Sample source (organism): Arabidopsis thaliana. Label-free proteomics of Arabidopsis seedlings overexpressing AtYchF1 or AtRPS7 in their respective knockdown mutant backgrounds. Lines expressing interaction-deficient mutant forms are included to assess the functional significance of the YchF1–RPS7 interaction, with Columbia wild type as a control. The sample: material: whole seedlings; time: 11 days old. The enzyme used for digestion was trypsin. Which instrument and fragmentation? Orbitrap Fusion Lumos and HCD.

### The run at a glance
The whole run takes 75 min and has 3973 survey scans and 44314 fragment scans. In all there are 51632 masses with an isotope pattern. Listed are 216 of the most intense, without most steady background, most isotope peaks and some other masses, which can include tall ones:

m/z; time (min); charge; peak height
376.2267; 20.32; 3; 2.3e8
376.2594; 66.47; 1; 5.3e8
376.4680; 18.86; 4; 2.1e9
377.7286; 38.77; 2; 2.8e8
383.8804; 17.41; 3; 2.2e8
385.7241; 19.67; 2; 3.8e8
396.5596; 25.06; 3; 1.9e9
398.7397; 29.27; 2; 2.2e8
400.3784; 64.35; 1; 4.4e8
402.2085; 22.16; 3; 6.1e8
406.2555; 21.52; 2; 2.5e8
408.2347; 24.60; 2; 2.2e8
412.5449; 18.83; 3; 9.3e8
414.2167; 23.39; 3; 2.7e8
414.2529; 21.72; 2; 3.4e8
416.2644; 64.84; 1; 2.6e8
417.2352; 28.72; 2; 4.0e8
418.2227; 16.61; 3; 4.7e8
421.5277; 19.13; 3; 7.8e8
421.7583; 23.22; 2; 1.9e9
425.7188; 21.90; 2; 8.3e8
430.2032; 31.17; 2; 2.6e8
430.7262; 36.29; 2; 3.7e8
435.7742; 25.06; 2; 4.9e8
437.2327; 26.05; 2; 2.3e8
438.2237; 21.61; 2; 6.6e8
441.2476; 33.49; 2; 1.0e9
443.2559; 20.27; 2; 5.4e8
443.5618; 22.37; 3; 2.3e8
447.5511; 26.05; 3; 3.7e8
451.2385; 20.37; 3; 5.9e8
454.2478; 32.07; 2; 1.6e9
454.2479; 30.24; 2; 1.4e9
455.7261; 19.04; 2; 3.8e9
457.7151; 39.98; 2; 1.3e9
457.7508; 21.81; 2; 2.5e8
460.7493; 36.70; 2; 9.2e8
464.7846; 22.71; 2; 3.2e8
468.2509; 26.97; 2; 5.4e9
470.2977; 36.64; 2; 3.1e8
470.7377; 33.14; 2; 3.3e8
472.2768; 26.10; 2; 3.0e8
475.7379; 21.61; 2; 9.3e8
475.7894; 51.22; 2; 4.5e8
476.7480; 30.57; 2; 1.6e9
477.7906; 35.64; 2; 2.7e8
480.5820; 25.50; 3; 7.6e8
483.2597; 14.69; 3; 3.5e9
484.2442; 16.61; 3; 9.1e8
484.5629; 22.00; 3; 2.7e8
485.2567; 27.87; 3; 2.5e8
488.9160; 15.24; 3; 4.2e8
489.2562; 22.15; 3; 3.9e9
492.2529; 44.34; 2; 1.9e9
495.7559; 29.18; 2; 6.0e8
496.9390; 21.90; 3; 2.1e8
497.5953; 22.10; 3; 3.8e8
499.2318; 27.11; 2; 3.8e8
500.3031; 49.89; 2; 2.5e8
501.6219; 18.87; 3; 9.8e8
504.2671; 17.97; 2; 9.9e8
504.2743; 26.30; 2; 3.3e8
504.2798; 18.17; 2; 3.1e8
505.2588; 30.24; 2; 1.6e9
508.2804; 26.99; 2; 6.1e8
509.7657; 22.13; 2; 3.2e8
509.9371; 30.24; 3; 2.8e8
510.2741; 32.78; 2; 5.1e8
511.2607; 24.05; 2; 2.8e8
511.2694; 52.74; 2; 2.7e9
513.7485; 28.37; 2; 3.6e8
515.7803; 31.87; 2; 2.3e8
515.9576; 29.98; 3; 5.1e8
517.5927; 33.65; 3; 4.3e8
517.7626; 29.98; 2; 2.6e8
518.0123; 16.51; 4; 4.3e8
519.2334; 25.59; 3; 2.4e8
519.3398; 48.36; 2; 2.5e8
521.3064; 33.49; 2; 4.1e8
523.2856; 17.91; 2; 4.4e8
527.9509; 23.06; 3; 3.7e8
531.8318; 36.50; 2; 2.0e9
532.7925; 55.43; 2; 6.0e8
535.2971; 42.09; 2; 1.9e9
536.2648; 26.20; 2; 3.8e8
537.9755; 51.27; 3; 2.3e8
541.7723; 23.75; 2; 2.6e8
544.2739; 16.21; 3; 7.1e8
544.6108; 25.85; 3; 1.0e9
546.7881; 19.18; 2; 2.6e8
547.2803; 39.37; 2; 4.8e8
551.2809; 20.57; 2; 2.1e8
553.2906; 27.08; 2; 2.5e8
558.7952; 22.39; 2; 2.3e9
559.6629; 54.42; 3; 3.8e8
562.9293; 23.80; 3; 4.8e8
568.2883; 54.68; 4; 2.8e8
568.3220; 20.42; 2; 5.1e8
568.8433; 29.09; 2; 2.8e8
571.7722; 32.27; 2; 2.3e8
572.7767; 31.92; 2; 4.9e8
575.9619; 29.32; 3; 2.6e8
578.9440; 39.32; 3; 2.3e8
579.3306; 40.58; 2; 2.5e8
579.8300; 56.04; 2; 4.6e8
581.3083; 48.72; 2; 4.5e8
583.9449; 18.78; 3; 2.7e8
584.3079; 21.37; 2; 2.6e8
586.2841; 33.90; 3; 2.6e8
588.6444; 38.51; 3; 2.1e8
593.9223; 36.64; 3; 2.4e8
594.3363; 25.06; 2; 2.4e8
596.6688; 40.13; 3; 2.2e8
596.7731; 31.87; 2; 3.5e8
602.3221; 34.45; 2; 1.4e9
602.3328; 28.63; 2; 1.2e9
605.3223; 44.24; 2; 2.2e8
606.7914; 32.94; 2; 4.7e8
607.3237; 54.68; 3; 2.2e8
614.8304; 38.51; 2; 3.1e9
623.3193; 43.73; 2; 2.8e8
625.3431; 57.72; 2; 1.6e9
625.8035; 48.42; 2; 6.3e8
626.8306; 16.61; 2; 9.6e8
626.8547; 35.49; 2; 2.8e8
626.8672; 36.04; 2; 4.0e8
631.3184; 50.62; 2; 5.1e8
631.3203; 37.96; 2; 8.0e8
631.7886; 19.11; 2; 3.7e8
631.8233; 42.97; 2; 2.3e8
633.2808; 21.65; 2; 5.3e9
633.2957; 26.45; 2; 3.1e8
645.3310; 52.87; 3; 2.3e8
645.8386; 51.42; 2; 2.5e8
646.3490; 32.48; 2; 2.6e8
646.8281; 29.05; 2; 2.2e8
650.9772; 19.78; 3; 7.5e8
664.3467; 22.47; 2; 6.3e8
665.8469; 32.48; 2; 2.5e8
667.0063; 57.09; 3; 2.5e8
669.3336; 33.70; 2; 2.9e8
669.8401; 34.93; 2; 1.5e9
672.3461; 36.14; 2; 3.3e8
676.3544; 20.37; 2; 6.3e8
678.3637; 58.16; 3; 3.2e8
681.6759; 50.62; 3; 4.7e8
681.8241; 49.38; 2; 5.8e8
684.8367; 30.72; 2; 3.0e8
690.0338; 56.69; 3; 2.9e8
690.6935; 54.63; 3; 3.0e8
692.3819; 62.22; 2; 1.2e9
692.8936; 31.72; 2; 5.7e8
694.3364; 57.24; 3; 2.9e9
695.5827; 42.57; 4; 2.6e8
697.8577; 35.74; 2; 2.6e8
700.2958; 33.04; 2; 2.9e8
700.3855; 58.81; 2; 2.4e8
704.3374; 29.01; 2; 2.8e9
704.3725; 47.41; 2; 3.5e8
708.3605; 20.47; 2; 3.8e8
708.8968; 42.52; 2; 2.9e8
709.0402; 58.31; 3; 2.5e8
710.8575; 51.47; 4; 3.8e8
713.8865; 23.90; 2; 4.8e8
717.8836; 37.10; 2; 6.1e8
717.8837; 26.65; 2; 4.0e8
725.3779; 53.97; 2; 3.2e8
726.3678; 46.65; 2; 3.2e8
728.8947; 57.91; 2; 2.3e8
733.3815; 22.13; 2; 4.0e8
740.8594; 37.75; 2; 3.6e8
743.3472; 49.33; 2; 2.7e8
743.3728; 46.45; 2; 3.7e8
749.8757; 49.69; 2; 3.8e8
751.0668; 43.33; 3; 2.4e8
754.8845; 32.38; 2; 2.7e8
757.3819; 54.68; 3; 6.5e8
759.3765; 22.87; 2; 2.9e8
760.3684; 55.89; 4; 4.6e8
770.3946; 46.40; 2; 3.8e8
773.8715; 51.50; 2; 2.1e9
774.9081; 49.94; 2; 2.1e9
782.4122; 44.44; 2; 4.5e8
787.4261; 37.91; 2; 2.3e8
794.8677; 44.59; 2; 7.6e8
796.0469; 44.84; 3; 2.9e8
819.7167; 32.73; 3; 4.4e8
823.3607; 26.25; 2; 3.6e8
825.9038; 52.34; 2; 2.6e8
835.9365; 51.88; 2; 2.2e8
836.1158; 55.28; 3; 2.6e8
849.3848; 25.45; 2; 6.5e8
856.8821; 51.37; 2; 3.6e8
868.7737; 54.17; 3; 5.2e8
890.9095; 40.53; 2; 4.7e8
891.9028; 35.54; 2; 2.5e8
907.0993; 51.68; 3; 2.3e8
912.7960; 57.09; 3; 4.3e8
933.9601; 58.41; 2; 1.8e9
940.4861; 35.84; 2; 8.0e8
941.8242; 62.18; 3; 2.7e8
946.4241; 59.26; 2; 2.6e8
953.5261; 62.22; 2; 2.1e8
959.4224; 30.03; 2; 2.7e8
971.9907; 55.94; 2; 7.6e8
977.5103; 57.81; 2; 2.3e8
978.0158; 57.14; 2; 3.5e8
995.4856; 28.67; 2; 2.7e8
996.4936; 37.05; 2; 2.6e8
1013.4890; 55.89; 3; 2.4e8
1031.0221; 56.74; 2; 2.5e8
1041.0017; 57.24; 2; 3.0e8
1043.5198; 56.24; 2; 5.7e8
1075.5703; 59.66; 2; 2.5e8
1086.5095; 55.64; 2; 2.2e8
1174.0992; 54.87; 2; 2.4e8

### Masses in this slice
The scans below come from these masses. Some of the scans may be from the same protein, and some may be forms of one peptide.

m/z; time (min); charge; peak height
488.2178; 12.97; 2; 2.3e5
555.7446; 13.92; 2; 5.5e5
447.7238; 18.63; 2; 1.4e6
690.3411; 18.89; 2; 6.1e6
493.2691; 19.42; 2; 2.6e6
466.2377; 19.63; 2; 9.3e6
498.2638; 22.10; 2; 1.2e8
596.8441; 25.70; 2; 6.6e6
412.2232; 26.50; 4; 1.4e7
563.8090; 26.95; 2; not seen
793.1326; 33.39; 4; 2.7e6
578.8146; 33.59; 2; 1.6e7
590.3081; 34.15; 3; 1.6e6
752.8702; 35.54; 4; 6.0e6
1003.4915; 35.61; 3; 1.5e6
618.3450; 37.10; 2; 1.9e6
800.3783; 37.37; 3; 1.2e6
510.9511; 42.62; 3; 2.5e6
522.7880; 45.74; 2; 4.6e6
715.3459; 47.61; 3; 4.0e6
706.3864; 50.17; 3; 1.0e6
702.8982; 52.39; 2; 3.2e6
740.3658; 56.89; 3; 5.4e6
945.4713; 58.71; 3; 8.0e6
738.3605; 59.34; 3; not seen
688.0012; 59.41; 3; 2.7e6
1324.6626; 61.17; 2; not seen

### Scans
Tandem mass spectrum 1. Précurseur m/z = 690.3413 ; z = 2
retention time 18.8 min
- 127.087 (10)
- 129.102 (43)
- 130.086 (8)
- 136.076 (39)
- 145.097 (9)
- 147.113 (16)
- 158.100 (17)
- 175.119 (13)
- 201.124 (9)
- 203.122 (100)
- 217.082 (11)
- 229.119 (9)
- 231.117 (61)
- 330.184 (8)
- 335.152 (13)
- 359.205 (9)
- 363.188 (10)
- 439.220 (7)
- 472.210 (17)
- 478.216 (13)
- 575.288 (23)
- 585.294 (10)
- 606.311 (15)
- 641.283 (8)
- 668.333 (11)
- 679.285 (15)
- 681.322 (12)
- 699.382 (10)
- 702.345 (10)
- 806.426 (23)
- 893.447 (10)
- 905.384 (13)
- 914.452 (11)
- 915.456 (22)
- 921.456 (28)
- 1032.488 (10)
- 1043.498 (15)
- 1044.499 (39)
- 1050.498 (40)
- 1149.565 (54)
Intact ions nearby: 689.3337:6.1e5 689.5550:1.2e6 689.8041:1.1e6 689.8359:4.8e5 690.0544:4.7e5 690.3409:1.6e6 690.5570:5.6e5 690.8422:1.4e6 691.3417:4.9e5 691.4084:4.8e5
Suggested sequence: MVVEDSLKDSEK, 0.99
From: Peroxisomal and mitochondrial division factor 2 (PMD2, Q9SHJ6)
Peak assignments: 129.102 -> y(1)-H2O, 130.086 -> y(1)-NH3, 147.113 -> y(1), 201.124 -> int SL, 203.122 -> a(2), 217.082 -> int SE, 229.119 -> int VE, 231.117 -> b(2), 330.184 -> b(3), 363.188 -> y(3), 478.216 -> y(4), 575.288 -> y(10) 2+, 606.311 -> y(5), 806.426 -> y(7), 921.456 -> y(8), 1032.488 -> y(9)-H2O, 1050.498 -> y(9), 1149.565 -> y(10)

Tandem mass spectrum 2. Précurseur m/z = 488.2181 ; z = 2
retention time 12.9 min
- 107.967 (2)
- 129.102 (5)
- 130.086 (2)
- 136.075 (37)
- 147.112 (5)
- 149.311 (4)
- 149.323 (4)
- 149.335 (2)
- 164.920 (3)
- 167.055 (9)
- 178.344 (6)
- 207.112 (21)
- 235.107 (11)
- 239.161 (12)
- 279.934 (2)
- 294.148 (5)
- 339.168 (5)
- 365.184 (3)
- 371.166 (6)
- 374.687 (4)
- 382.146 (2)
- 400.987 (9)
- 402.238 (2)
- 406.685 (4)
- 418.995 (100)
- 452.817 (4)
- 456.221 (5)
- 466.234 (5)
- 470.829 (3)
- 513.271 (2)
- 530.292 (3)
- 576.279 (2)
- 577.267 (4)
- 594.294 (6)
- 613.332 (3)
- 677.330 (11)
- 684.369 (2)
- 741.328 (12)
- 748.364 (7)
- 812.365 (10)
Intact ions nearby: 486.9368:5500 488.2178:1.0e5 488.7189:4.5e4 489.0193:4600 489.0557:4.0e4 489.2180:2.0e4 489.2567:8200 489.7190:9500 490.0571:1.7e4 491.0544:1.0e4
Suggested sequence: YAM(ox)QTAM(ox)K, 0.99
From: Protein TIC 40, chloroplastic (TIC40, Q9FMD5)
Peak assignments: 129.102 -> y(1)-H2O, 130.086 -> y(1)-NH3, 136.075 -> immonium Y, 147.112 -> y(1), 207.112 -> a(2), 235.107 -> b(2), 294.148 -> y(2), 339.168 -> y(6)-CH4SO 2+, 365.184 -> y(3), 371.166 -> y(6) 2+, 374.687 -> y(7)-CH4SO 2+, 382.146 -> b(3), 402.238 -> y(4)-CH4SO, 406.685 -> y(7) 2+, 456.221 -> precursor-CH4SO 2+, 466.234 -> y(4), 530.292 -> y(5)-CH4SO, 576.279 -> y(5)-H2O, 577.267 -> y(5)-NH3, 594.294 -> y(5), 677.330 -> y(6)-CH4SO, 741.328 -> y(6), 748.364 -> y(7)-CH4SO, 812.365 -> y(7)

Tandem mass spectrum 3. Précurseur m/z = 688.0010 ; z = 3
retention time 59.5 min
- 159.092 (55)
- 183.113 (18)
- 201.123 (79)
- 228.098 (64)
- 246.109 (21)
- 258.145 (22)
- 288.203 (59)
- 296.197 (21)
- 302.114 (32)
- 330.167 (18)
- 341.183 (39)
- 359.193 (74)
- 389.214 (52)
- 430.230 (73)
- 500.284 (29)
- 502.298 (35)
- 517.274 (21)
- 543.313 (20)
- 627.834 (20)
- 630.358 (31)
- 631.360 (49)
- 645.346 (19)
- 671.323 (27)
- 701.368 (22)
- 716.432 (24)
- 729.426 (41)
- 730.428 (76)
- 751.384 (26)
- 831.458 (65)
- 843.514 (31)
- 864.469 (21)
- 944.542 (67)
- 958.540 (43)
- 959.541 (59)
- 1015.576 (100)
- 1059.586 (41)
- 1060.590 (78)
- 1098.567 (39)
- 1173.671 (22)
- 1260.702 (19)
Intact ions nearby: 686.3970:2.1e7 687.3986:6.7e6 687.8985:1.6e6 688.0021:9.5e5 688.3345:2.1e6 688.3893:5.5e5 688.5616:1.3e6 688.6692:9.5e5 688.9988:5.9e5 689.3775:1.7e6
Suggested sequence: EVWDMFGVSFINHPDLR, 0.90
From: NADH dehydrogenase [ubiquinone] iron-sulfur protein 3 (NAD9, Q95748)
Peak assignments: 159.092 -> immonium W, 201.123 -> a(2), 288.203 -> y(2), 500.284 -> y(4), 627.834 -> y(11) 2+, 701.368 -> y(12) 2+, 751.384 -> y(6), 864.469 -> y(7), 1098.567 -> y(9)

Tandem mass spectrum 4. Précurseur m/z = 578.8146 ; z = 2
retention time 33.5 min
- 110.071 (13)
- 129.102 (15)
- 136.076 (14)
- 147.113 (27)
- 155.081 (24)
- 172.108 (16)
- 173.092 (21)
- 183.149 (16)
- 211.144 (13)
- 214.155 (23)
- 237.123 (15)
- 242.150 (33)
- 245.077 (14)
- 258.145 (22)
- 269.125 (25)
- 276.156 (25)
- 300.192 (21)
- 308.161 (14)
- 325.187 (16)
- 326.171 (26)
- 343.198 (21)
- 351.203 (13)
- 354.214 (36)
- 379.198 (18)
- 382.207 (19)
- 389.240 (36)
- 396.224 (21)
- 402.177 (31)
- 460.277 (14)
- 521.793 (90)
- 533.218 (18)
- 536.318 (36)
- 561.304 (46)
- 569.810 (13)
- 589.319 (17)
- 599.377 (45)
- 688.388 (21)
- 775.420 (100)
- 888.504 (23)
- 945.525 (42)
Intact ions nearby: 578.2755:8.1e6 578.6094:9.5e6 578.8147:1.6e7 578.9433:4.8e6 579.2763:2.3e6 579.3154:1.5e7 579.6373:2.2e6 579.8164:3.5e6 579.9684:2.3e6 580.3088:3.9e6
Suggested sequence: GGPGLSVEALEK, 0.99
From: Protein TIC 40, chloroplastic (TIC40, Q9FMD5)
Peak assignments: 129.102 -> y(1)-H2O, 147.113 -> y(1), 155.081 -> int GP, 258.145 -> y(2)-H2O, 269.125 -> b(4), 276.156 -> y(2), 300.192 -> int LSV, 325.187 -> int GPGL, 354.214 -> a(5), 382.207 -> b(5), 389.240 -> y(3), 460.277 -> y(4), 521.793 -> y(10) 2+, 569.810 -> precursor-H2O 2+, 589.319 -> y(5), 688.388 -> y(6), 775.420 -> y(7), 888.504 -> y(8), 945.525 -> y(9)

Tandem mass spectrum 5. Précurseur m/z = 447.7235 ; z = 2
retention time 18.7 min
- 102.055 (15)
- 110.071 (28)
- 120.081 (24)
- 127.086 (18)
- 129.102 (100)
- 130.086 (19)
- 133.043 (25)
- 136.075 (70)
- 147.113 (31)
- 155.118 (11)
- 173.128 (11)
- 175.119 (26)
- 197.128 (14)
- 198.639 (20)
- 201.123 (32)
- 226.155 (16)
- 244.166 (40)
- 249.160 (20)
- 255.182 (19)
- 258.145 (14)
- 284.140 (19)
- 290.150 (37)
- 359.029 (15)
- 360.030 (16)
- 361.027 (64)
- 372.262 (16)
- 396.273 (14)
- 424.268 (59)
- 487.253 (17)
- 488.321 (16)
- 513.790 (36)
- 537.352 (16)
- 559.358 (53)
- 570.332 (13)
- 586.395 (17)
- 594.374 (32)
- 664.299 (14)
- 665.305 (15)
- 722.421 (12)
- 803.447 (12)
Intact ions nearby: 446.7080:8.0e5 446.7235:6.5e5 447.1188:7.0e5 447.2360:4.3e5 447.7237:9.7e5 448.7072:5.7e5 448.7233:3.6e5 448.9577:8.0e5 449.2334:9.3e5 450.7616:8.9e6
Suggested sequence: IYMPDQK, 0.90
From: Ribosome production factor 2 homolog (At3g23620, Q9LUG5)
Peak assignments: 129.102 -> y(1)-H2O, 130.086 -> y(1)-NH3, 136.075 -> immonium Y, 147.113 -> y(1), 249.160 -> a(2), 258.145 -> y(2)-NH3, 487.253 -> y(4)

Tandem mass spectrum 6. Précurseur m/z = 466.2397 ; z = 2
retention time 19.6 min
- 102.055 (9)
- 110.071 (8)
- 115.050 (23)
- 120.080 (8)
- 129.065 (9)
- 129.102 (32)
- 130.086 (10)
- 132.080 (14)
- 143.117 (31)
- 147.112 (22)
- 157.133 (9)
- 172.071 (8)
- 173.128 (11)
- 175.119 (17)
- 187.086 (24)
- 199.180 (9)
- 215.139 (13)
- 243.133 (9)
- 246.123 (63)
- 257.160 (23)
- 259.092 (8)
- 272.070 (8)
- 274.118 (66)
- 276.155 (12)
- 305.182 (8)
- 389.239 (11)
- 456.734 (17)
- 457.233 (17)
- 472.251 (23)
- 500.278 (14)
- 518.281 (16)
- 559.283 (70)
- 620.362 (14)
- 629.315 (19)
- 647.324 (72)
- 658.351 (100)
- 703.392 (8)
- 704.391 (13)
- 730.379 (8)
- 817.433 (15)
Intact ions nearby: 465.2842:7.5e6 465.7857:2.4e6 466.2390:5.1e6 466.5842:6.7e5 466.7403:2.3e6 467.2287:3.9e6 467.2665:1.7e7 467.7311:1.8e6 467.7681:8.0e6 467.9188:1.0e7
Suggested sequence: GGGIEELEK, 0.99
From: Peroxisomal and mitochondrial division factor 2 (PMD2, Q9SHJ6)
Peak assignments: 102.055 -> immonium E, 115.050 -> b(2), 129.102 -> y(1)-H2O, 130.086 -> y(1)-NH3, 147.112 -> y(1), 172.071 -> b(3), 276.155 -> y(2), 389.239 -> y(3), 457.233 -> precursor-H2O 2+, 518.281 -> y(4), 629.315 -> y(5)-H2O, 647.324 -> y(5), 817.433 -> y(7)

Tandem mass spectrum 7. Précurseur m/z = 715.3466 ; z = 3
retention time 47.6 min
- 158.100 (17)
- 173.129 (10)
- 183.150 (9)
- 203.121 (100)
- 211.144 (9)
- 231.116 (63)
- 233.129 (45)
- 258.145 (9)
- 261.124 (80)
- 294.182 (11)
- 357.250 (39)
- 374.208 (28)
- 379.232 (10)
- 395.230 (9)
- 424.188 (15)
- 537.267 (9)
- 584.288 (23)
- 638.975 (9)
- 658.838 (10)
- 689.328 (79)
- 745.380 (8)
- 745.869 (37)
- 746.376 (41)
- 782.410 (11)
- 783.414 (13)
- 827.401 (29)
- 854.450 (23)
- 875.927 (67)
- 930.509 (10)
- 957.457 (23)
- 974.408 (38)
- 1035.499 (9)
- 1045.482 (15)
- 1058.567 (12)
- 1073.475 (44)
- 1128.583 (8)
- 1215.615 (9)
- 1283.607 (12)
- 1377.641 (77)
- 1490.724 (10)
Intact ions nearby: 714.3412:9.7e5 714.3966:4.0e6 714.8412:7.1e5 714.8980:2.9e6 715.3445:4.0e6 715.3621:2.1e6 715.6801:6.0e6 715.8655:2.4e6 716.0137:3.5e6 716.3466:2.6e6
Suggested sequence: MVYPYLPEEMRNPETFK, 0.90
From: Protein TIC 40, chloroplastic (TIC40, Q9FMD5)
Peak assignments: 183.150 -> int LP-CO, 203.121 -> a(2), 211.144 -> int LP, 231.116 -> b(2), 233.129 -> int YP-CO, 261.124 -> int YP, 294.182 -> y(2), 374.208 -> int PYL, 395.230 -> y(3), 424.188 -> int YPY, 537.267 -> int YPYL, 584.288 -> y(14) 3+, 689.328 -> y(11) 2+, 745.869 -> y(12) 2+, 746.376 -> y(12) 2+ iso1, 827.401 -> y(13) 2+, 875.927 -> y(14) 2+, 957.457 -> y(15) 2+, 1377.641 -> y(11), 1490.724 -> y(12)

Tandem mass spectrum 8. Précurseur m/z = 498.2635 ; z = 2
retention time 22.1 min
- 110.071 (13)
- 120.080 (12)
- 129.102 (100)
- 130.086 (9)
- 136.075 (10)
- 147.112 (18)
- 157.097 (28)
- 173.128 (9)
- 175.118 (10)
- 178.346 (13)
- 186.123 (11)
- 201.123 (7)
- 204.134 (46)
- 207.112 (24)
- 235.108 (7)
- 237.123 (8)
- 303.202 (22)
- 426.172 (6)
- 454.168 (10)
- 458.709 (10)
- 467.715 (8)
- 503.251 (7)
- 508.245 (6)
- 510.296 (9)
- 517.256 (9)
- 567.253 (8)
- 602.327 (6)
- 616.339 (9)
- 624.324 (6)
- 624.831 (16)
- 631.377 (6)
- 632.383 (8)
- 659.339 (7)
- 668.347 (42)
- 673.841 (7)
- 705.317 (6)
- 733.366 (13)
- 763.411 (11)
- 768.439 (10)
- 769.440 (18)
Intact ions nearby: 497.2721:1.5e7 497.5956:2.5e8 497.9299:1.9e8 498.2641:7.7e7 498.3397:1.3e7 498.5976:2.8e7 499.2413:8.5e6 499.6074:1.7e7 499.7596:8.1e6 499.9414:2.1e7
Suggested sequence: no reliable match

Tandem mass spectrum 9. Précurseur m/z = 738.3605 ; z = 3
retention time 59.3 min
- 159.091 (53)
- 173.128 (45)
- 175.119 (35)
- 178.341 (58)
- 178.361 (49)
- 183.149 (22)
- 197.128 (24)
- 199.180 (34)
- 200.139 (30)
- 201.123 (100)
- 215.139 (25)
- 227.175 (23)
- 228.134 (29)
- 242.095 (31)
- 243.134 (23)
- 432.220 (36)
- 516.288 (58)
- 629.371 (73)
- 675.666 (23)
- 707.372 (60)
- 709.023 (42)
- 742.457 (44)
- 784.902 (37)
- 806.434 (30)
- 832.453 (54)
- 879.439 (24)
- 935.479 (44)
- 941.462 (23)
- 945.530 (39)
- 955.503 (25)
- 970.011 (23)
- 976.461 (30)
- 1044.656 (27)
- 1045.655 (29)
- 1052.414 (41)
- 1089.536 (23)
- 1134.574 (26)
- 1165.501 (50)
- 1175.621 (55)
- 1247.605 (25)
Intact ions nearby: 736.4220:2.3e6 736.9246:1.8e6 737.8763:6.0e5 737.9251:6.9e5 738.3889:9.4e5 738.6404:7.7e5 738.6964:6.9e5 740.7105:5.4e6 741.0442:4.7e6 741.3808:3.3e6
Suggested sequence: MYDHQVYDLIEVGIENFK, 0.90
From: Ribosome production factor 2 homolog (At3g23620, Q9LUG5)
Peak assignments: 707.372 -> y(6), 806.434 -> y(7), 935.479 -> y(8), 1052.414 -> b(8), 1165.501 -> b(9)

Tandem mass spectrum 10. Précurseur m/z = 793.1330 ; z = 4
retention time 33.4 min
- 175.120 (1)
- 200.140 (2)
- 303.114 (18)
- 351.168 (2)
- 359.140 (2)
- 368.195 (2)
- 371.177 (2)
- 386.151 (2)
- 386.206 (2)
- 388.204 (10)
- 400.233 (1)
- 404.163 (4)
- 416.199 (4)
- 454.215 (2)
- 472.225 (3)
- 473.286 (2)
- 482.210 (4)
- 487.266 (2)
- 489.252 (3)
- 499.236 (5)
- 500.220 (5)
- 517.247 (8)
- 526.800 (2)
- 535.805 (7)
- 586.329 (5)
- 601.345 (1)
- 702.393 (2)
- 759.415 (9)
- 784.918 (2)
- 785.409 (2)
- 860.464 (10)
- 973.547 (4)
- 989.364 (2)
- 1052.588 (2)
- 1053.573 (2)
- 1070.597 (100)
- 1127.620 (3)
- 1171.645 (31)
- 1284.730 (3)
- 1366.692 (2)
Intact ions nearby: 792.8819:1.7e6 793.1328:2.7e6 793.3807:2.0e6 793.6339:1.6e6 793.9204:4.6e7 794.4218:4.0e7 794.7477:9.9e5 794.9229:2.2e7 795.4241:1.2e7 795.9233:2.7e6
Suggested sequence: none found
Several fragments fit a peptide of similar m/z: MGNITPLTGTQGQIR (2+, m/z 793.92): 175.120 -> y(1), 303.114 -> b(3), 416.199 -> b(4), 473.286 -> y(4), 517.247 -> b(5), 601.345 -> y(5), 702.393 -> y(6), 759.415 -> y(7), 860.464 -> y(8), 973.547 -> y(9), 1070.597 -> y(10), 1171.645 -> y(11), 1284.730 -> y(12)

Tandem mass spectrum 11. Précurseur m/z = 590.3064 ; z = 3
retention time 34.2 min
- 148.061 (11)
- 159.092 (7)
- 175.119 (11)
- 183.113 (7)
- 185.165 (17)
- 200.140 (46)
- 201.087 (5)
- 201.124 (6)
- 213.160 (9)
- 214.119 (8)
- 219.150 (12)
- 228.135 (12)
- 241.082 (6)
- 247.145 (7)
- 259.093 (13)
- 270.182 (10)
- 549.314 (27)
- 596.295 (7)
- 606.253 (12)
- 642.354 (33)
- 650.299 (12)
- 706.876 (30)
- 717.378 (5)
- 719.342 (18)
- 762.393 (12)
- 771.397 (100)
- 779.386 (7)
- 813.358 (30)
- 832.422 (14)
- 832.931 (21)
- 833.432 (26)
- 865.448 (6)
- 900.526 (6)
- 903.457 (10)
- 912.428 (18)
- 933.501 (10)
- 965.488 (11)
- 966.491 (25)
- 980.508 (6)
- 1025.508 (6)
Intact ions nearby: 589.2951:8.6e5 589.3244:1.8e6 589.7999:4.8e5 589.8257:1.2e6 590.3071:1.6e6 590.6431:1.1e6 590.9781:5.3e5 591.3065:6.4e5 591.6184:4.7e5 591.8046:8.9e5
Suggested sequence: NIEEWPLRGGANGSLR, 0.90
From: L-ascorbate peroxidase T, chloroplastic (APXT, Q42593)
Peak assignments: 159.092 -> immonium W, 175.119 -> y(1), 183.113 -> int SL-H2O, 200.140 -> a(2), 201.124 -> int SL, 228.135 -> b(2), 241.082 -> int EE-H2O, 259.093 -> int EE, 549.314 -> y(11) 2+, 642.354 -> y(12) 2+, 706.876 -> y(13) 2+, 762.393 -> y(14)-H2O 2+, 771.397 -> y(14) 2+

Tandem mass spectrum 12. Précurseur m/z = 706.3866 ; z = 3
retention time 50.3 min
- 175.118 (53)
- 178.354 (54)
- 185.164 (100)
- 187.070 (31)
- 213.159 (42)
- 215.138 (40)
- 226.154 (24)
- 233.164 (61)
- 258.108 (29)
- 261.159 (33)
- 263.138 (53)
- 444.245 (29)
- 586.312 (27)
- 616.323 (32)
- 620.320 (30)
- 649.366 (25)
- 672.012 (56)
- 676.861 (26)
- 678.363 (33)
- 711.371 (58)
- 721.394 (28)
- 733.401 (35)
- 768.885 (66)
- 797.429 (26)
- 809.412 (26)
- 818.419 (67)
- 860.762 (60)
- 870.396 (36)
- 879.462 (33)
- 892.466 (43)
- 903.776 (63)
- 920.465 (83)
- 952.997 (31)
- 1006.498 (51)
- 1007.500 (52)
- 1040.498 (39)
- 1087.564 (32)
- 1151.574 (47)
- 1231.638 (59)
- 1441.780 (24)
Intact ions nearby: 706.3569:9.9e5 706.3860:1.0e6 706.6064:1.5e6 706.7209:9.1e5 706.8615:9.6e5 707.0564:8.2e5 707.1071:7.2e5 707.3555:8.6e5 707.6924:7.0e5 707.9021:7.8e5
Suggested sequence: VIFTNTPIPKPQGIYWDK, 0.90
From: 5-formyltetrahydrofolate cyclo-ligase-like protein COG0212 (COG0212, Q9SRE0)
Peak assignments: 185.164 -> a(2), 213.159 -> b(2), 616.323 -> y(10) 2+, 721.394 -> y(12) 2+, 879.462 -> y(15) 2+, 952.997 -> y(16) 2+, 1006.498 -> y(8), 1007.500 -> y(8) iso1, 1231.638 -> y(10), 1441.780 -> y(12)

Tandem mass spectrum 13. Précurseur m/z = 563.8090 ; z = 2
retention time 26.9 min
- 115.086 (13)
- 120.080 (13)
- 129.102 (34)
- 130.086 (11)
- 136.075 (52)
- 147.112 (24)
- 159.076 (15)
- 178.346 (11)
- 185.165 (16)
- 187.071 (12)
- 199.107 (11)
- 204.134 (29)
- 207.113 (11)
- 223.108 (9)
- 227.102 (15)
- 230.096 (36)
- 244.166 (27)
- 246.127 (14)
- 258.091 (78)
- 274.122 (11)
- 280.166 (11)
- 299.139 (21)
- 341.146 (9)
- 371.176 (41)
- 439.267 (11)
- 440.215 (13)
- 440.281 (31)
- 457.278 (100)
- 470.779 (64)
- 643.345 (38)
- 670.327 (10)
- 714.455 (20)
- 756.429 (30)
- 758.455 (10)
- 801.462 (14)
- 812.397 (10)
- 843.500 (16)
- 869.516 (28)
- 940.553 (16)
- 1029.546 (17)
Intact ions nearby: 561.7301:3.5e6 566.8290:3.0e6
Suggested sequence: GEPENVVALAK, 0.90
From: NAD-dependent malic enzyme 2, mitochondrial (NAD-ME2, Q8L7K9)
Peak assignments: 129.102 -> y(1)-H2O, 130.086 -> y(1)-NH3, 147.112 -> y(1), 159.076 -> a(2), 187.071 -> b(2), 470.779 -> y(9) 2+, 714.455 -> y(7), 843.500 -> y(8), 940.553 -> y(9)

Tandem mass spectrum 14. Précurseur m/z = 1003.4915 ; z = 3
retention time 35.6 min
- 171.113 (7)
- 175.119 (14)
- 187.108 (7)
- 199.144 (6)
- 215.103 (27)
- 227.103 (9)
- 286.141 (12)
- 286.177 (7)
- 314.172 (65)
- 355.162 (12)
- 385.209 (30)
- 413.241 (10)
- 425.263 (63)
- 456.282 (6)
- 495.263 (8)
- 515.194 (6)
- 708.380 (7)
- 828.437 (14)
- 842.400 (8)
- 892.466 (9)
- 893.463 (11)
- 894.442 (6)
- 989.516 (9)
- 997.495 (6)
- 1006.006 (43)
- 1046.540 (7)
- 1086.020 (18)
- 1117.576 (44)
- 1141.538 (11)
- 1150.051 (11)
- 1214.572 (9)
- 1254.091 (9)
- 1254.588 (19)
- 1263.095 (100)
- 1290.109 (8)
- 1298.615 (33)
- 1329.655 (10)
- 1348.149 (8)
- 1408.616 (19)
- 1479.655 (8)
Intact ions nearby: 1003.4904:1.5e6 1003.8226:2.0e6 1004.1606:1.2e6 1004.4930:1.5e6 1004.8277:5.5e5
Suggested sequence: VDVVAPEQC(cam)PEEGRLPDAGPPSPADHLR, 0.99
From: L-ascorbate peroxidase T, chloroplastic (APXT, Q42593)
Peak assignments: 171.113 -> int VA, 175.119 -> y(1), 187.108 -> a(2), 199.144 -> int VV, 215.103 -> b(2), 227.103 -> int PE, 286.177 -> a(3), 314.172 -> b(3), 355.162 -> int PEQ, 385.209 -> int DVVA, 413.241 -> b(4), 425.263 -> y(3), 495.263 -> y(9) 2+, 515.194 -> int PEQC(cam), 708.380 -> y(6), 828.437 -> y(16) 2+, 892.466 -> y(8), 893.463 -> y(8) iso1, 989.516 -> y(9), 997.495 -> precursor-H2O 3+, 1006.006 -> y(19) 2+, 1046.540 -> y(10), 1086.020 -> y(20) 2+, 1117.576 -> y(11), 1141.538 -> y(21)-NH3 2+, 1150.051 -> y(21) 2+, 1214.572 -> y(22) 2+, 1254.091 -> y(23)-H2O 2+, 1254.588 -> y(23)-NH3 2+, 1263.095 -> y(23) 2+, 1290.109 -> y(24)-NH3 2+, 1298.615 -> y(24) 2+, 1329.655 -> y(13), 1348.149 -> y(25) 2+

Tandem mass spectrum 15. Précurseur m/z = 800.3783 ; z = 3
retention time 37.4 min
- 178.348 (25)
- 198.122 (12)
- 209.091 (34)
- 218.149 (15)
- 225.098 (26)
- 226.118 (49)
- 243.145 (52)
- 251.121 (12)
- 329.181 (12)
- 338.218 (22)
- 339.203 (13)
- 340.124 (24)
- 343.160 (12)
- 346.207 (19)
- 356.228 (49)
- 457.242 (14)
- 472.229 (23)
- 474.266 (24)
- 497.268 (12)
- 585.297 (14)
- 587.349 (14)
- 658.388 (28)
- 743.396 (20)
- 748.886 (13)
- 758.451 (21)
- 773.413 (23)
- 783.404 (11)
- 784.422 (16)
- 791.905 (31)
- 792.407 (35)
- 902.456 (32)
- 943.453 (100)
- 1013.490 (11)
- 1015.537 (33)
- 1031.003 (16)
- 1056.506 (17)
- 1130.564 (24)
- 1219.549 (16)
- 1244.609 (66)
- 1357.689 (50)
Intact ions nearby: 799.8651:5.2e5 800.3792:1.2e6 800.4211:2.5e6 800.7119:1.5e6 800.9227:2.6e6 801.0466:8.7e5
Suggested sequence: SHDPPSTSAATSGFIPWYHANR, 0.60; else other, 0.40
From: DNA repair RAD52-like protein 2, chloroplastic (RAD52-2, Q9FIJ4), if the peptide is right
Peak assignments: 225.098 -> b(2), 340.124 -> b(3), 472.229 -> y(7) 2+, 943.453 -> y(7)

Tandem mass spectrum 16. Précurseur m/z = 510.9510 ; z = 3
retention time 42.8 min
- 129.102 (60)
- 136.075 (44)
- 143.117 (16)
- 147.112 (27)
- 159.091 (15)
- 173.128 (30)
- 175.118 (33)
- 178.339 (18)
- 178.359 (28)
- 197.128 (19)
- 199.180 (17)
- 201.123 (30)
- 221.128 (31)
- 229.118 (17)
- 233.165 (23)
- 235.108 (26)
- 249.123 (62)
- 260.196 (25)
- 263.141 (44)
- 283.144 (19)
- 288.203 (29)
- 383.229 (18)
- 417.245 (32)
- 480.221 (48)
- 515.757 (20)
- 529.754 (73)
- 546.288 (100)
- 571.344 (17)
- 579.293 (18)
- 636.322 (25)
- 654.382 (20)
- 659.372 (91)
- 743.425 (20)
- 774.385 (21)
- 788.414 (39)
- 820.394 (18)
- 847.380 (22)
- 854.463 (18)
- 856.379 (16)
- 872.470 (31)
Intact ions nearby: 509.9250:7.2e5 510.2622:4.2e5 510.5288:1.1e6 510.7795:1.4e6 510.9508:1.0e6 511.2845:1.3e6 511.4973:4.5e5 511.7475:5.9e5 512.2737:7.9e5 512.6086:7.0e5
Suggested sequence: KIESLTAEIEELR, 0.99
From: Peroxisomal and mitochondrial division factor 2 (PMD2, Q9SHJ6)
Peak assignments: 175.118 -> y(1), 288.203 -> y(2), 417.245 -> y(3), 546.288 -> y(4), 571.344 -> b(5), 636.322 -> y(11)-H2O 2+, 654.382 -> b(6)-H2O, 659.372 -> y(5), 743.425 -> b(7), 788.414 -> y(6), 854.463 -> b(8)-H2O, 872.470 -> b(8)

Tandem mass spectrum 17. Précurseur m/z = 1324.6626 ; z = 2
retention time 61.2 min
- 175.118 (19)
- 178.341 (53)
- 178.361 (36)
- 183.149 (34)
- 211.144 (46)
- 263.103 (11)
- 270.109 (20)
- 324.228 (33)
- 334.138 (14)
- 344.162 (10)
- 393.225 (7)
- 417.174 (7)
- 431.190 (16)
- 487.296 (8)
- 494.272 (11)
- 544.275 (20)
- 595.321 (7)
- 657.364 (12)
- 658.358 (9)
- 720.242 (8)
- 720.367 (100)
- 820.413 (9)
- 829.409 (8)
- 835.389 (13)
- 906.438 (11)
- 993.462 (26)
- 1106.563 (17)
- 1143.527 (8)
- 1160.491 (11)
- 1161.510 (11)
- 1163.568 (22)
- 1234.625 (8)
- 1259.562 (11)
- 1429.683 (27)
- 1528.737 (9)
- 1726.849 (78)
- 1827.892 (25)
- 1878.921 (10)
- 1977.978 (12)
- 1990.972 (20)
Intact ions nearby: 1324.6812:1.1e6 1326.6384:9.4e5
Suggested sequence: DFAPIIYTPTVGLVC(cam)QNYSGLYR selected as M+1, 0.99
From: NAD-dependent malic enzyme 2, mitochondrial (NAD-ME2, Q8L7K9)
Peak assignments: 175.118 -> y(1), 263.103 -> b(2), 324.228 -> int PII, 334.138 -> b(3), 431.190 -> b(4), 544.275 -> b(5), 595.321 -> y(5), 657.364 -> b(6), 820.413 -> b(7), 1259.562 -> y(10), 1429.683 -> y(12), 1528.737 -> y(13), 1726.849 -> y(15), 1827.892 -> y(16), 1990.972 -> y(17)

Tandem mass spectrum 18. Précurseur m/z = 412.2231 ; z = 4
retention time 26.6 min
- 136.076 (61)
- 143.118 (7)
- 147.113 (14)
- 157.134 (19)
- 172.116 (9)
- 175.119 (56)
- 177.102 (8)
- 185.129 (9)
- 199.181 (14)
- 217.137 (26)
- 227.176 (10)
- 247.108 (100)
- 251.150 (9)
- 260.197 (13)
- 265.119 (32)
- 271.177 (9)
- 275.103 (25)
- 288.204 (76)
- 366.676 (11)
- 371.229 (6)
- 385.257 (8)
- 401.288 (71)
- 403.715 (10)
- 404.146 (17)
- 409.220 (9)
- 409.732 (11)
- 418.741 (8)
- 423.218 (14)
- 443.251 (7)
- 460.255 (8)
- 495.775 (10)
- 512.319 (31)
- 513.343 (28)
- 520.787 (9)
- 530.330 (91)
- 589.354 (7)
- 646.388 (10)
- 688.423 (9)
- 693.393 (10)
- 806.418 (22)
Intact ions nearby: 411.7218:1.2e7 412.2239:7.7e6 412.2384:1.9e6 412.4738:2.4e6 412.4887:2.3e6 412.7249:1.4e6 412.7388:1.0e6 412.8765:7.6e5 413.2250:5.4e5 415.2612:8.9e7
Suggested sequence: ILTDYGFEGHPLRK, 0.90
From: NADH dehydrogenase [ubiquinone] iron-sulfur protein 3 (NAD9, Q95748)
Peak assignments: 136.076 -> immonium Y, 147.113 -> y(1), 199.181 -> a(2), 227.176 -> b(2), 409.732 -> y(7)-H2O 2+, 418.741 -> y(7) 2+, 443.251 -> b(4), 520.787 -> y(9) 2+

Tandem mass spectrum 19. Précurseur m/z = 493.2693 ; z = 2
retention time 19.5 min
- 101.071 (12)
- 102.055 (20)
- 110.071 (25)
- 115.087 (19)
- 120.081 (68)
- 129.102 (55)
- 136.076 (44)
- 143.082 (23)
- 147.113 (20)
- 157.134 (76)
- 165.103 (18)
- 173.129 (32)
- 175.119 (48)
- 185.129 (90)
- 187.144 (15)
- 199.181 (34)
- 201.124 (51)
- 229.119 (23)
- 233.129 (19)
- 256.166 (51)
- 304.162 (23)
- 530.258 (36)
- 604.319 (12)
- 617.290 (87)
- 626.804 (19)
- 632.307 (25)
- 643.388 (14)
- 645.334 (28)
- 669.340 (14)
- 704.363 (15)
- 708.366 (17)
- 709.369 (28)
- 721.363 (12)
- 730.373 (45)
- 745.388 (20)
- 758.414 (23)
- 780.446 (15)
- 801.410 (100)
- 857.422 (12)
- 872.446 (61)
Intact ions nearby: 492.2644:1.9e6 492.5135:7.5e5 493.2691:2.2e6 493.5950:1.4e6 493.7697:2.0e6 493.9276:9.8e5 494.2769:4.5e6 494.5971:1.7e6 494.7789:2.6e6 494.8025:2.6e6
Suggested sequence: IAALSPEER, 0.99
From: Large ribosomal subunit protein bL12 C-terminal domain-containing protein (At3g06040, A0A384L0Y5)
Peak assignments: 102.055 -> immonium E, 115.087 -> int AA-CO, 143.082 -> int AA, 157.134 -> a(2), 173.129 -> int LS-CO, 175.119 -> y(1), 185.129 -> b(2), 201.124 -> int LS, 256.166 -> b(3), 304.162 -> y(2), 530.258 -> y(4), 617.290 -> y(5), 730.373 -> y(6), 801.410 -> y(7), 872.446 -> y(8)

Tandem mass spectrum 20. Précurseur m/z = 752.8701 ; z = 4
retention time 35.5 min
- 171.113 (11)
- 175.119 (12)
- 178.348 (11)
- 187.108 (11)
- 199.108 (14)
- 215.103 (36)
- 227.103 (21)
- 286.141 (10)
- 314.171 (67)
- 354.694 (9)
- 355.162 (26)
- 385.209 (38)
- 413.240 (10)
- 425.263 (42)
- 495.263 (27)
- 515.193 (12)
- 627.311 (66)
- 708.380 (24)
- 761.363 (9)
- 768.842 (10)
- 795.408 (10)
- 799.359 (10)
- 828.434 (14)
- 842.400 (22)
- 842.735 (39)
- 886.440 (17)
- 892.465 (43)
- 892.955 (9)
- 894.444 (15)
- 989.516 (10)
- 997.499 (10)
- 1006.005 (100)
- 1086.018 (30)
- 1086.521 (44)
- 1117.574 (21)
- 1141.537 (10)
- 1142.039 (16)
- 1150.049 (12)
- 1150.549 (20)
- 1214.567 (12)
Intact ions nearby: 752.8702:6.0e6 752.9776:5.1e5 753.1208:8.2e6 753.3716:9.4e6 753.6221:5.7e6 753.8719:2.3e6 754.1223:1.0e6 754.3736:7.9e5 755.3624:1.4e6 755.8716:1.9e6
The same neutral mass as scan 14, at another charge and at about the same time. Recurring here: that scan's y(9), y(9) 2+, y(11), y(16) 2+, y(19) 2+, y(20) 2+, y(21) 2+ and y(22) 2+.
Suggested sequence: VDVVAPEQC(cam)PEEGRLPDAGPPSPADHLR, 0.99
From: L-ascorbate peroxidase T, chloroplastic (APXT, Q42593)
Peak assignments: 171.113 -> int VA, 175.119 -> y(1), 187.108 -> a(2), 199.108 -> int PE-CO, 215.103 -> b(2), 227.103 -> int PE, 314.171 -> b(3), 354.694 -> y(6) 2+, 355.162 -> int PEQ, 385.209 -> int DVVA, 413.240 -> b(4), 425.263 -> y(3), 495.263 -> y(9) 2+, 515.193 -> int PEQC(cam), 708.380 -> y(6), 795.408 -> y(7), 828.434 -> y(16) 2+, 842.400 -> y(23) 3+, 842.735 -> y(23) 3+ iso1, 892.465 -> y(8), 892.955 -> y(17) 2+, 989.516 -> y(9), 997.499 -> y(19)-NH3 2+, 1006.005 -> y(19) 2+, 1086.018 -> y(20) 2+, 1086.521 -> y(20) 2+ iso1, 1117.574 -> y(11), 1141.537 -> y(21)-NH3 2+, 1142.039 -> b(22)-H2O 2+, 1150.049 -> y(21) 2+, 1150.549 -> y(21) 2+ iso1, 1214.567 -> y(22) 2+

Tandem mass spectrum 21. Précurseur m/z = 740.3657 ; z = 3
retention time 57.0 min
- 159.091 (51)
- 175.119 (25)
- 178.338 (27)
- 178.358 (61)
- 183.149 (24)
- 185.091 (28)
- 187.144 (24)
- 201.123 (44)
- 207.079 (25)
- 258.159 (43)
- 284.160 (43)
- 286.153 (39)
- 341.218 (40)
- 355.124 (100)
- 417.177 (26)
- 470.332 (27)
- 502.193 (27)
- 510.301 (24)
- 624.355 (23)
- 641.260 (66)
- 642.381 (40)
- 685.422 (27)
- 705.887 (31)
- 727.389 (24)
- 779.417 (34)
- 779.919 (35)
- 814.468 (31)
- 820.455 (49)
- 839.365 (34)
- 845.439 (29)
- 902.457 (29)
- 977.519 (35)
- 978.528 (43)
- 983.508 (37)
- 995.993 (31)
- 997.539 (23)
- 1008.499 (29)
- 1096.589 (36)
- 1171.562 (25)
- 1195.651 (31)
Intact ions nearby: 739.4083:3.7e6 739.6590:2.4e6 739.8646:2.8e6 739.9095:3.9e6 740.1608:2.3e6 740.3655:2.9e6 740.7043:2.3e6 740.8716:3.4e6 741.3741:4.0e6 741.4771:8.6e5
Suggested sequence: EVWDMFGVSFINHPDLRR selected as M+1, 0.60; else other, 0.40
From: NADH dehydrogenase [ubiquinone] iron-sulfur protein 3 (NAD9, Q95748), if the peptide is right
Peak assignments: 159.091 -> immonium W, 175.119 -> y(1), 201.123 -> a(2), 705.887 -> y(12) 2+, 779.417 -> y(13) 2+, 779.919 -> y(13) 2+ iso1, 902.457 -> y(15) 2+

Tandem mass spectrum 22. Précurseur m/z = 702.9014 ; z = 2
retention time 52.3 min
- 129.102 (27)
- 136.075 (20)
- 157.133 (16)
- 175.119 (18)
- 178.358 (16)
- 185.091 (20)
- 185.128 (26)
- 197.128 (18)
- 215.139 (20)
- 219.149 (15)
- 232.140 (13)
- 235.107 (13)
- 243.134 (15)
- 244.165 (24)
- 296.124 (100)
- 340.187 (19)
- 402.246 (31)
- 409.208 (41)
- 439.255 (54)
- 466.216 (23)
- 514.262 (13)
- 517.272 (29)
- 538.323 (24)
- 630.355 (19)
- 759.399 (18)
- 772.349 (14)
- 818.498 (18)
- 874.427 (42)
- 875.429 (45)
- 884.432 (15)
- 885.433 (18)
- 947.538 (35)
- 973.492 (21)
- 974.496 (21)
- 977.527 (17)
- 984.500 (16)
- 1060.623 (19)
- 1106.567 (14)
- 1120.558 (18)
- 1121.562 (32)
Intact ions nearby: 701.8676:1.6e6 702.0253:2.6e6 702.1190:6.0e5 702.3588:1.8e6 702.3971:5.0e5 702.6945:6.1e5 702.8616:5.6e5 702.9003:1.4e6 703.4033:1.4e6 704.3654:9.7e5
Suggested sequence: AATTLESLVLASTK, 0.60; else other, 0.40
From: Pectinesterase inhibitor 12 (PMEI12, Q9FJR5), if the peptide is right
Peak assignments: 129.102 -> y(1)-H2O, 818.498 -> y(8), 947.538 -> y(9), 1060.623 -> y(10)
Probably mixed in: AKENAPC(cam)IVFVDEIDAVGR (3+, m/z 701.69): 175.119 -> y(1), 232.140 -> y(2), 402.246 -> y(4), 514.262 -> b(5), 517.272 -> y(5), 630.355 -> y(6), 759.399 -> y(7), 874.427 -> y(8), 884.432 -> b(8), 973.492 -> y(9), 1120.558 -> y(10)

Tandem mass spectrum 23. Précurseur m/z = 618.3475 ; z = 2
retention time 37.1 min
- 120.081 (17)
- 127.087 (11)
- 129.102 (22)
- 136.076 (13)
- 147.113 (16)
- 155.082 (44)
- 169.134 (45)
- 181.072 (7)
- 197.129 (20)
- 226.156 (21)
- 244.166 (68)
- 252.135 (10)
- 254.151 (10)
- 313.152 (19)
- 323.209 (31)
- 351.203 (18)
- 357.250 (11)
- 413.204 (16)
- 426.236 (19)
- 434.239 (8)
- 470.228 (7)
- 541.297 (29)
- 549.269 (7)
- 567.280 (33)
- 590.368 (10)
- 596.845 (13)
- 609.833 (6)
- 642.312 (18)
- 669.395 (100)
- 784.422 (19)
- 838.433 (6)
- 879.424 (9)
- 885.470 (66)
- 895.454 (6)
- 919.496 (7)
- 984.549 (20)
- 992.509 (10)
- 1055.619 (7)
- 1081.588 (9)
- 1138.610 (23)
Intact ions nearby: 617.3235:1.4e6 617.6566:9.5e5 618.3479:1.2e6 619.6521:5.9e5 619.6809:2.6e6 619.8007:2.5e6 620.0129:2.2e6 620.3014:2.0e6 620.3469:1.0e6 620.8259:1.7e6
Suggested sequence: not identified

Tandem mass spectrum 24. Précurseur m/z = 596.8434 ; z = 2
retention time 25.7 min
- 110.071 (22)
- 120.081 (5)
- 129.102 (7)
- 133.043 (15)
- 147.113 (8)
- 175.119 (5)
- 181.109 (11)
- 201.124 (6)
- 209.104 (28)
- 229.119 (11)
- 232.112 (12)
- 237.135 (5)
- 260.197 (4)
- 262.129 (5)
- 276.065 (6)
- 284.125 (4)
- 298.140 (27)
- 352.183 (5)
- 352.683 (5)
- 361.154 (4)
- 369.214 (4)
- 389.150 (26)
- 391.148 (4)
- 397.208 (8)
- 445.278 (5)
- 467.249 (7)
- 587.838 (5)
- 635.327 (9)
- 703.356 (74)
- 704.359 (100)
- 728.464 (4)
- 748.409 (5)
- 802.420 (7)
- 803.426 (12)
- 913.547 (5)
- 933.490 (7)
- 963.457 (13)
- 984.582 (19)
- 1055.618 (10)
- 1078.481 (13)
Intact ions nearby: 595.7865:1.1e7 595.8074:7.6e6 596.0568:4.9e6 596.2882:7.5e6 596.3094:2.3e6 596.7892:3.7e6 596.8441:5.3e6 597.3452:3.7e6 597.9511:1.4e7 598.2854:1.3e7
Suggested sequence: HAANAGLLNALK, 0.99
From: L-ascorbate peroxidase T, chloroplastic (APXT, Q42593)
Peak assignments: 110.071 -> immonium H, 129.102 -> y(1)-H2O, 147.113 -> y(1), 181.109 -> a(2), 209.104 -> b(2), 260.197 -> y(2), 262.129 -> b(3)-H2O, 445.278 -> y(4), 467.249 -> b(10) 2+, 587.838 -> precursor-H2O 2+, 635.327 -> b(7), 728.464 -> y(7), 748.409 -> b(8), 913.547 -> y(9), 933.490 -> b(10), 984.582 -> y(10), 1055.618 -> y(11)

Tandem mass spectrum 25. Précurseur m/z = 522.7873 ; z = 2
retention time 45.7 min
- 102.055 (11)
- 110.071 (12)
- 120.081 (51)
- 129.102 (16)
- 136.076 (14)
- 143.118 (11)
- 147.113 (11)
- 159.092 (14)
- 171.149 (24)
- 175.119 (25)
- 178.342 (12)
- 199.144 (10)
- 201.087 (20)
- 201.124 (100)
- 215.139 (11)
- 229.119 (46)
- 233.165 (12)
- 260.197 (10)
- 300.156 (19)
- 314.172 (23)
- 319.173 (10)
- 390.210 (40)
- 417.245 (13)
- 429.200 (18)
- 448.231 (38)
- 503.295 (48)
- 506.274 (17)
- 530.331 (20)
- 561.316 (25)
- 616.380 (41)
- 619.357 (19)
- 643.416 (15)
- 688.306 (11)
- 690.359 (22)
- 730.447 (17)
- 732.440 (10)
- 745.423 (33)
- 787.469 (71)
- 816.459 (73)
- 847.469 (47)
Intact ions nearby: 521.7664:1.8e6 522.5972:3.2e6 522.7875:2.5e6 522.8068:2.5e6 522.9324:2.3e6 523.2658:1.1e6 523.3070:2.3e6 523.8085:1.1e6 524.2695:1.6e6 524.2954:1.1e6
Suggested sequence: DIAELIASGR, 0.99
From: Large ribosomal subunit protein P2w (RPP2D, Q9LXM8)
Peak assignments: 102.055 -> immonium E, 175.119 -> y(1), 201.087 -> int AE, 201.124 -> a(2), 229.119 -> b(2), 300.156 -> b(3), 319.173 -> y(3), 390.210 -> y(4), 429.200 -> b(4), 503.295 -> y(5), 616.380 -> y(6), 745.423 -> y(7), 816.459 -> y(8)
Probably mixed in: VVDLLAPYR (2+, m/z 523.31): 199.144 -> b(2), 314.172 -> b(3), 506.274 -> y(4), 619.357 -> y(5), 732.440 -> y(6), 847.469 -> y(7)

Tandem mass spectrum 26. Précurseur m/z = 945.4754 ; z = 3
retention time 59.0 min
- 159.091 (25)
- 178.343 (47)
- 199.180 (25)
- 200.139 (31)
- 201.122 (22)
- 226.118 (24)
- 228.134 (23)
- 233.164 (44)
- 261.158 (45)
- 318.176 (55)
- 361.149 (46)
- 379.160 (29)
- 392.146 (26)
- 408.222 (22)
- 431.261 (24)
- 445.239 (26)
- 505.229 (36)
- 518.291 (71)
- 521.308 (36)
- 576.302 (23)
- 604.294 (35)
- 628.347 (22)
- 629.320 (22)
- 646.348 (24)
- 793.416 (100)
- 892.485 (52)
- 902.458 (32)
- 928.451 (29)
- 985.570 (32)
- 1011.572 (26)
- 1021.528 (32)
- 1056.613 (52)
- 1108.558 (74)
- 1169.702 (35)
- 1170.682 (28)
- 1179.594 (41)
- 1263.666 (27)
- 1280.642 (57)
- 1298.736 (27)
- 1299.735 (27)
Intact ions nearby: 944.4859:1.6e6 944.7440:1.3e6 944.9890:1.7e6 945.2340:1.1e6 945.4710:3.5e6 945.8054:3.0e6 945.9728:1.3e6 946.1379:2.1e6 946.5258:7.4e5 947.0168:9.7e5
Suggested sequence: LFEDVLQNGAGPANGATASEVFQSLGGGK, 0.90
From: Protein TIC 40, chloroplastic (TIC40, Q9FMD5)
Peak assignments: 201.122 -> int SL, 226.118 -> int AGP, 228.134 -> int LGG, 233.164 -> a(2), 261.158 -> b(2), 318.176 -> y(4), 392.146 -> int FED, 431.261 -> y(5), 505.229 -> b(4), 518.291 -> y(6), 576.302 -> a(5), 604.294 -> b(5), 629.320 -> y(7)-NH3, 646.348 -> y(7), 793.416 -> y(8), 892.485 -> y(9), 1021.528 -> y(10), 1108.558 -> y(11), 1179.594 -> y(12), 1280.642 -> y(13)
Probably mixed in: GGYTISDDSSGNKPDVILIGTGSELEIAAQAAEVLRK (4+, m/z 944.49): 379.160 -> b(4), 985.570 -> y(9), 1056.613 -> y(10), 1169.702 -> y(11), 1298.736 -> y(12)

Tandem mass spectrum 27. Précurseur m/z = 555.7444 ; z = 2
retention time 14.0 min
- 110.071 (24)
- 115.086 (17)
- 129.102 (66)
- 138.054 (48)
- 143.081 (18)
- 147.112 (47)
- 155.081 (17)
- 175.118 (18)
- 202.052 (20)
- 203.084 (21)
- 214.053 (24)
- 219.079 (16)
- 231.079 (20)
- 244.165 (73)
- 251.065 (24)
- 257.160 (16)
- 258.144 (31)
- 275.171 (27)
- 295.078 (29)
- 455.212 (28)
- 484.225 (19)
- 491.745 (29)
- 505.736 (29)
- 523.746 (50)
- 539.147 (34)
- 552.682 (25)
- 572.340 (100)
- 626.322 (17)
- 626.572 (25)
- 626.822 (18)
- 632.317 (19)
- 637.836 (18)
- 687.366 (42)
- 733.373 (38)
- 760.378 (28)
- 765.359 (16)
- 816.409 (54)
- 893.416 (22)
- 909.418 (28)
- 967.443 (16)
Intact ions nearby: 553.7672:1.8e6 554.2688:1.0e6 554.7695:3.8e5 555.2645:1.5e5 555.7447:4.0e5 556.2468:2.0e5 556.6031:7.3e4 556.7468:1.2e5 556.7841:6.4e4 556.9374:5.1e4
Suggested sequence: M(ox)M(ox)EDPTVQK, 0.99
From: Protein TIC 40, chloroplastic (TIC40, Q9FMD5)
Peak assignments: 129.102 -> y(1)-H2O, 147.112 -> y(1), 231.079 -> b(2)-CH4SO, 257.160 -> y(2)-H2O, 258.144 -> y(2)-NH3, 275.171 -> y(2), 295.078 -> b(2), 523.746 -> precursor-CH4SO 2+, 539.147 -> b(4), 572.340 -> y(5), 687.366 -> y(6), 816.409 -> y(7)

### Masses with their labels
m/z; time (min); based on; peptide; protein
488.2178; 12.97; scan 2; YAM(ox)QTAM(ox)K; TIC40
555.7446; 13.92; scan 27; M(ox)M(ox)EDPTVQK; TIC40
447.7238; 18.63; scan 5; IYMPDQK; At3g23620
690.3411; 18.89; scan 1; MVVEDSLKDSEK; PMD2
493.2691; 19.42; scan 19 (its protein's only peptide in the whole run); IAALSPEER; Large ribosomal subunit protein bL12 C-terminal domain-containing protein (A0A384L0Y5) (rests on one peptide)
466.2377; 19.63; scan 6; GGGIEELEK; PMD2
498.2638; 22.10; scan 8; unknown; -
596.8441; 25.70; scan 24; HAANAGLLNALK; APXT
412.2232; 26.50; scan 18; ILTDYGFEGHPLRK; NAD9
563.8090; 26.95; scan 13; GEPENVVALAK; NAD-ME2
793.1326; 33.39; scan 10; unknown; -
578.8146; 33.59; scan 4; GGPGLSVEALEK; TIC40
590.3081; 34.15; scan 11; NIEEWPLRGGANGSLR; APXT
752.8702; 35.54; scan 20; VDVVAPEQC(cam)PEEGRLPDAGPPSPADHLR; APXT
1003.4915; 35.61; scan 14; VDVVAPEQC(cam)PEEGRLPDAGPPSPADHLR; APXT
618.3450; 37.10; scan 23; unknown; -
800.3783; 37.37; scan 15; SHDPPSTSAATSGFIPWYHANR (uncertain); RAD52-2, if the peptide is right
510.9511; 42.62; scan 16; KIESLTAEIEELR; PMD2
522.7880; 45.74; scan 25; DIAELIASGR; RPP2D
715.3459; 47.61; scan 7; MVYPYLPEEMRNPETFK; TIC40
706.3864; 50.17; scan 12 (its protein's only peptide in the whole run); VIFTNTPIPKPQGIYWDK; COG0212 (rests on one peptide)
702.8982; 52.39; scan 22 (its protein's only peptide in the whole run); AATTLESLVLASTK (uncertain); PMEI12, if the peptide is right (rests on one peptide)
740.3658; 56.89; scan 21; EVWDMFGVSFINHPDLRR selected as M+1 (uncertain); NAD9, if the peptide is right
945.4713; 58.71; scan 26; LFEDVLQNGAGPANGATASEVFQSLGGGK; TIC40
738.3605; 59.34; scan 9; MYDHQVYDLIEVGIENFK; At3g23620
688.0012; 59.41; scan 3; EVWDMFGVSFINHPDLR; NAD9
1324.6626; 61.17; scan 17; DFAPIIYTPTVGLVC(cam)QNYSGLYR selected as M+1; NAD-ME2

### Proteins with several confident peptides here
- Scans 1, 6 and 16: 3 peptides of Peroxisomal and mitochondrial division factor 2 (PMD2, Q9SHJ6). These scans cover residues 58-70, 143-151 and 235-246 of its 323 residues.
- Scans 2, 4, 7, 26 and 27: 5 peptides of Protein TIC 40, chloroplastic (TIC40, Q9FMD5). These scans cover residues 132-139 and 266-332 of its 447 residues.
- Scans 3 and 18: 2 peptides of NADH dehydrogenase [ubiquinone] iron-sulfur protein 3 (NAD9, Q95748). These scans cover residues 114-130 and 132-145 of its 190 residues. Scan 21 may belong here too.
- Scans 5 and 9: 2 peptides of Ribosome production factor 2 homolog (At3g23620, Q9LUG5). These scans cover residues 108-125 and 270-276 of its 314 residues.
- Scans 11, 14, 20 and 24: 3 peptides of L-ascorbate peroxidase T, chloroplastic (APXT, Q42593). These scans cover residues 120-135, 142-153 and 194-221 of its 426 residues.
- Scans 13 and 17: 2 peptides of NAD-dependent malic enzyme 2, mitochondrial (NAD-ME2, Q8L7K9). These scans cover residues 95-105 and 130-152 of its 607 residues.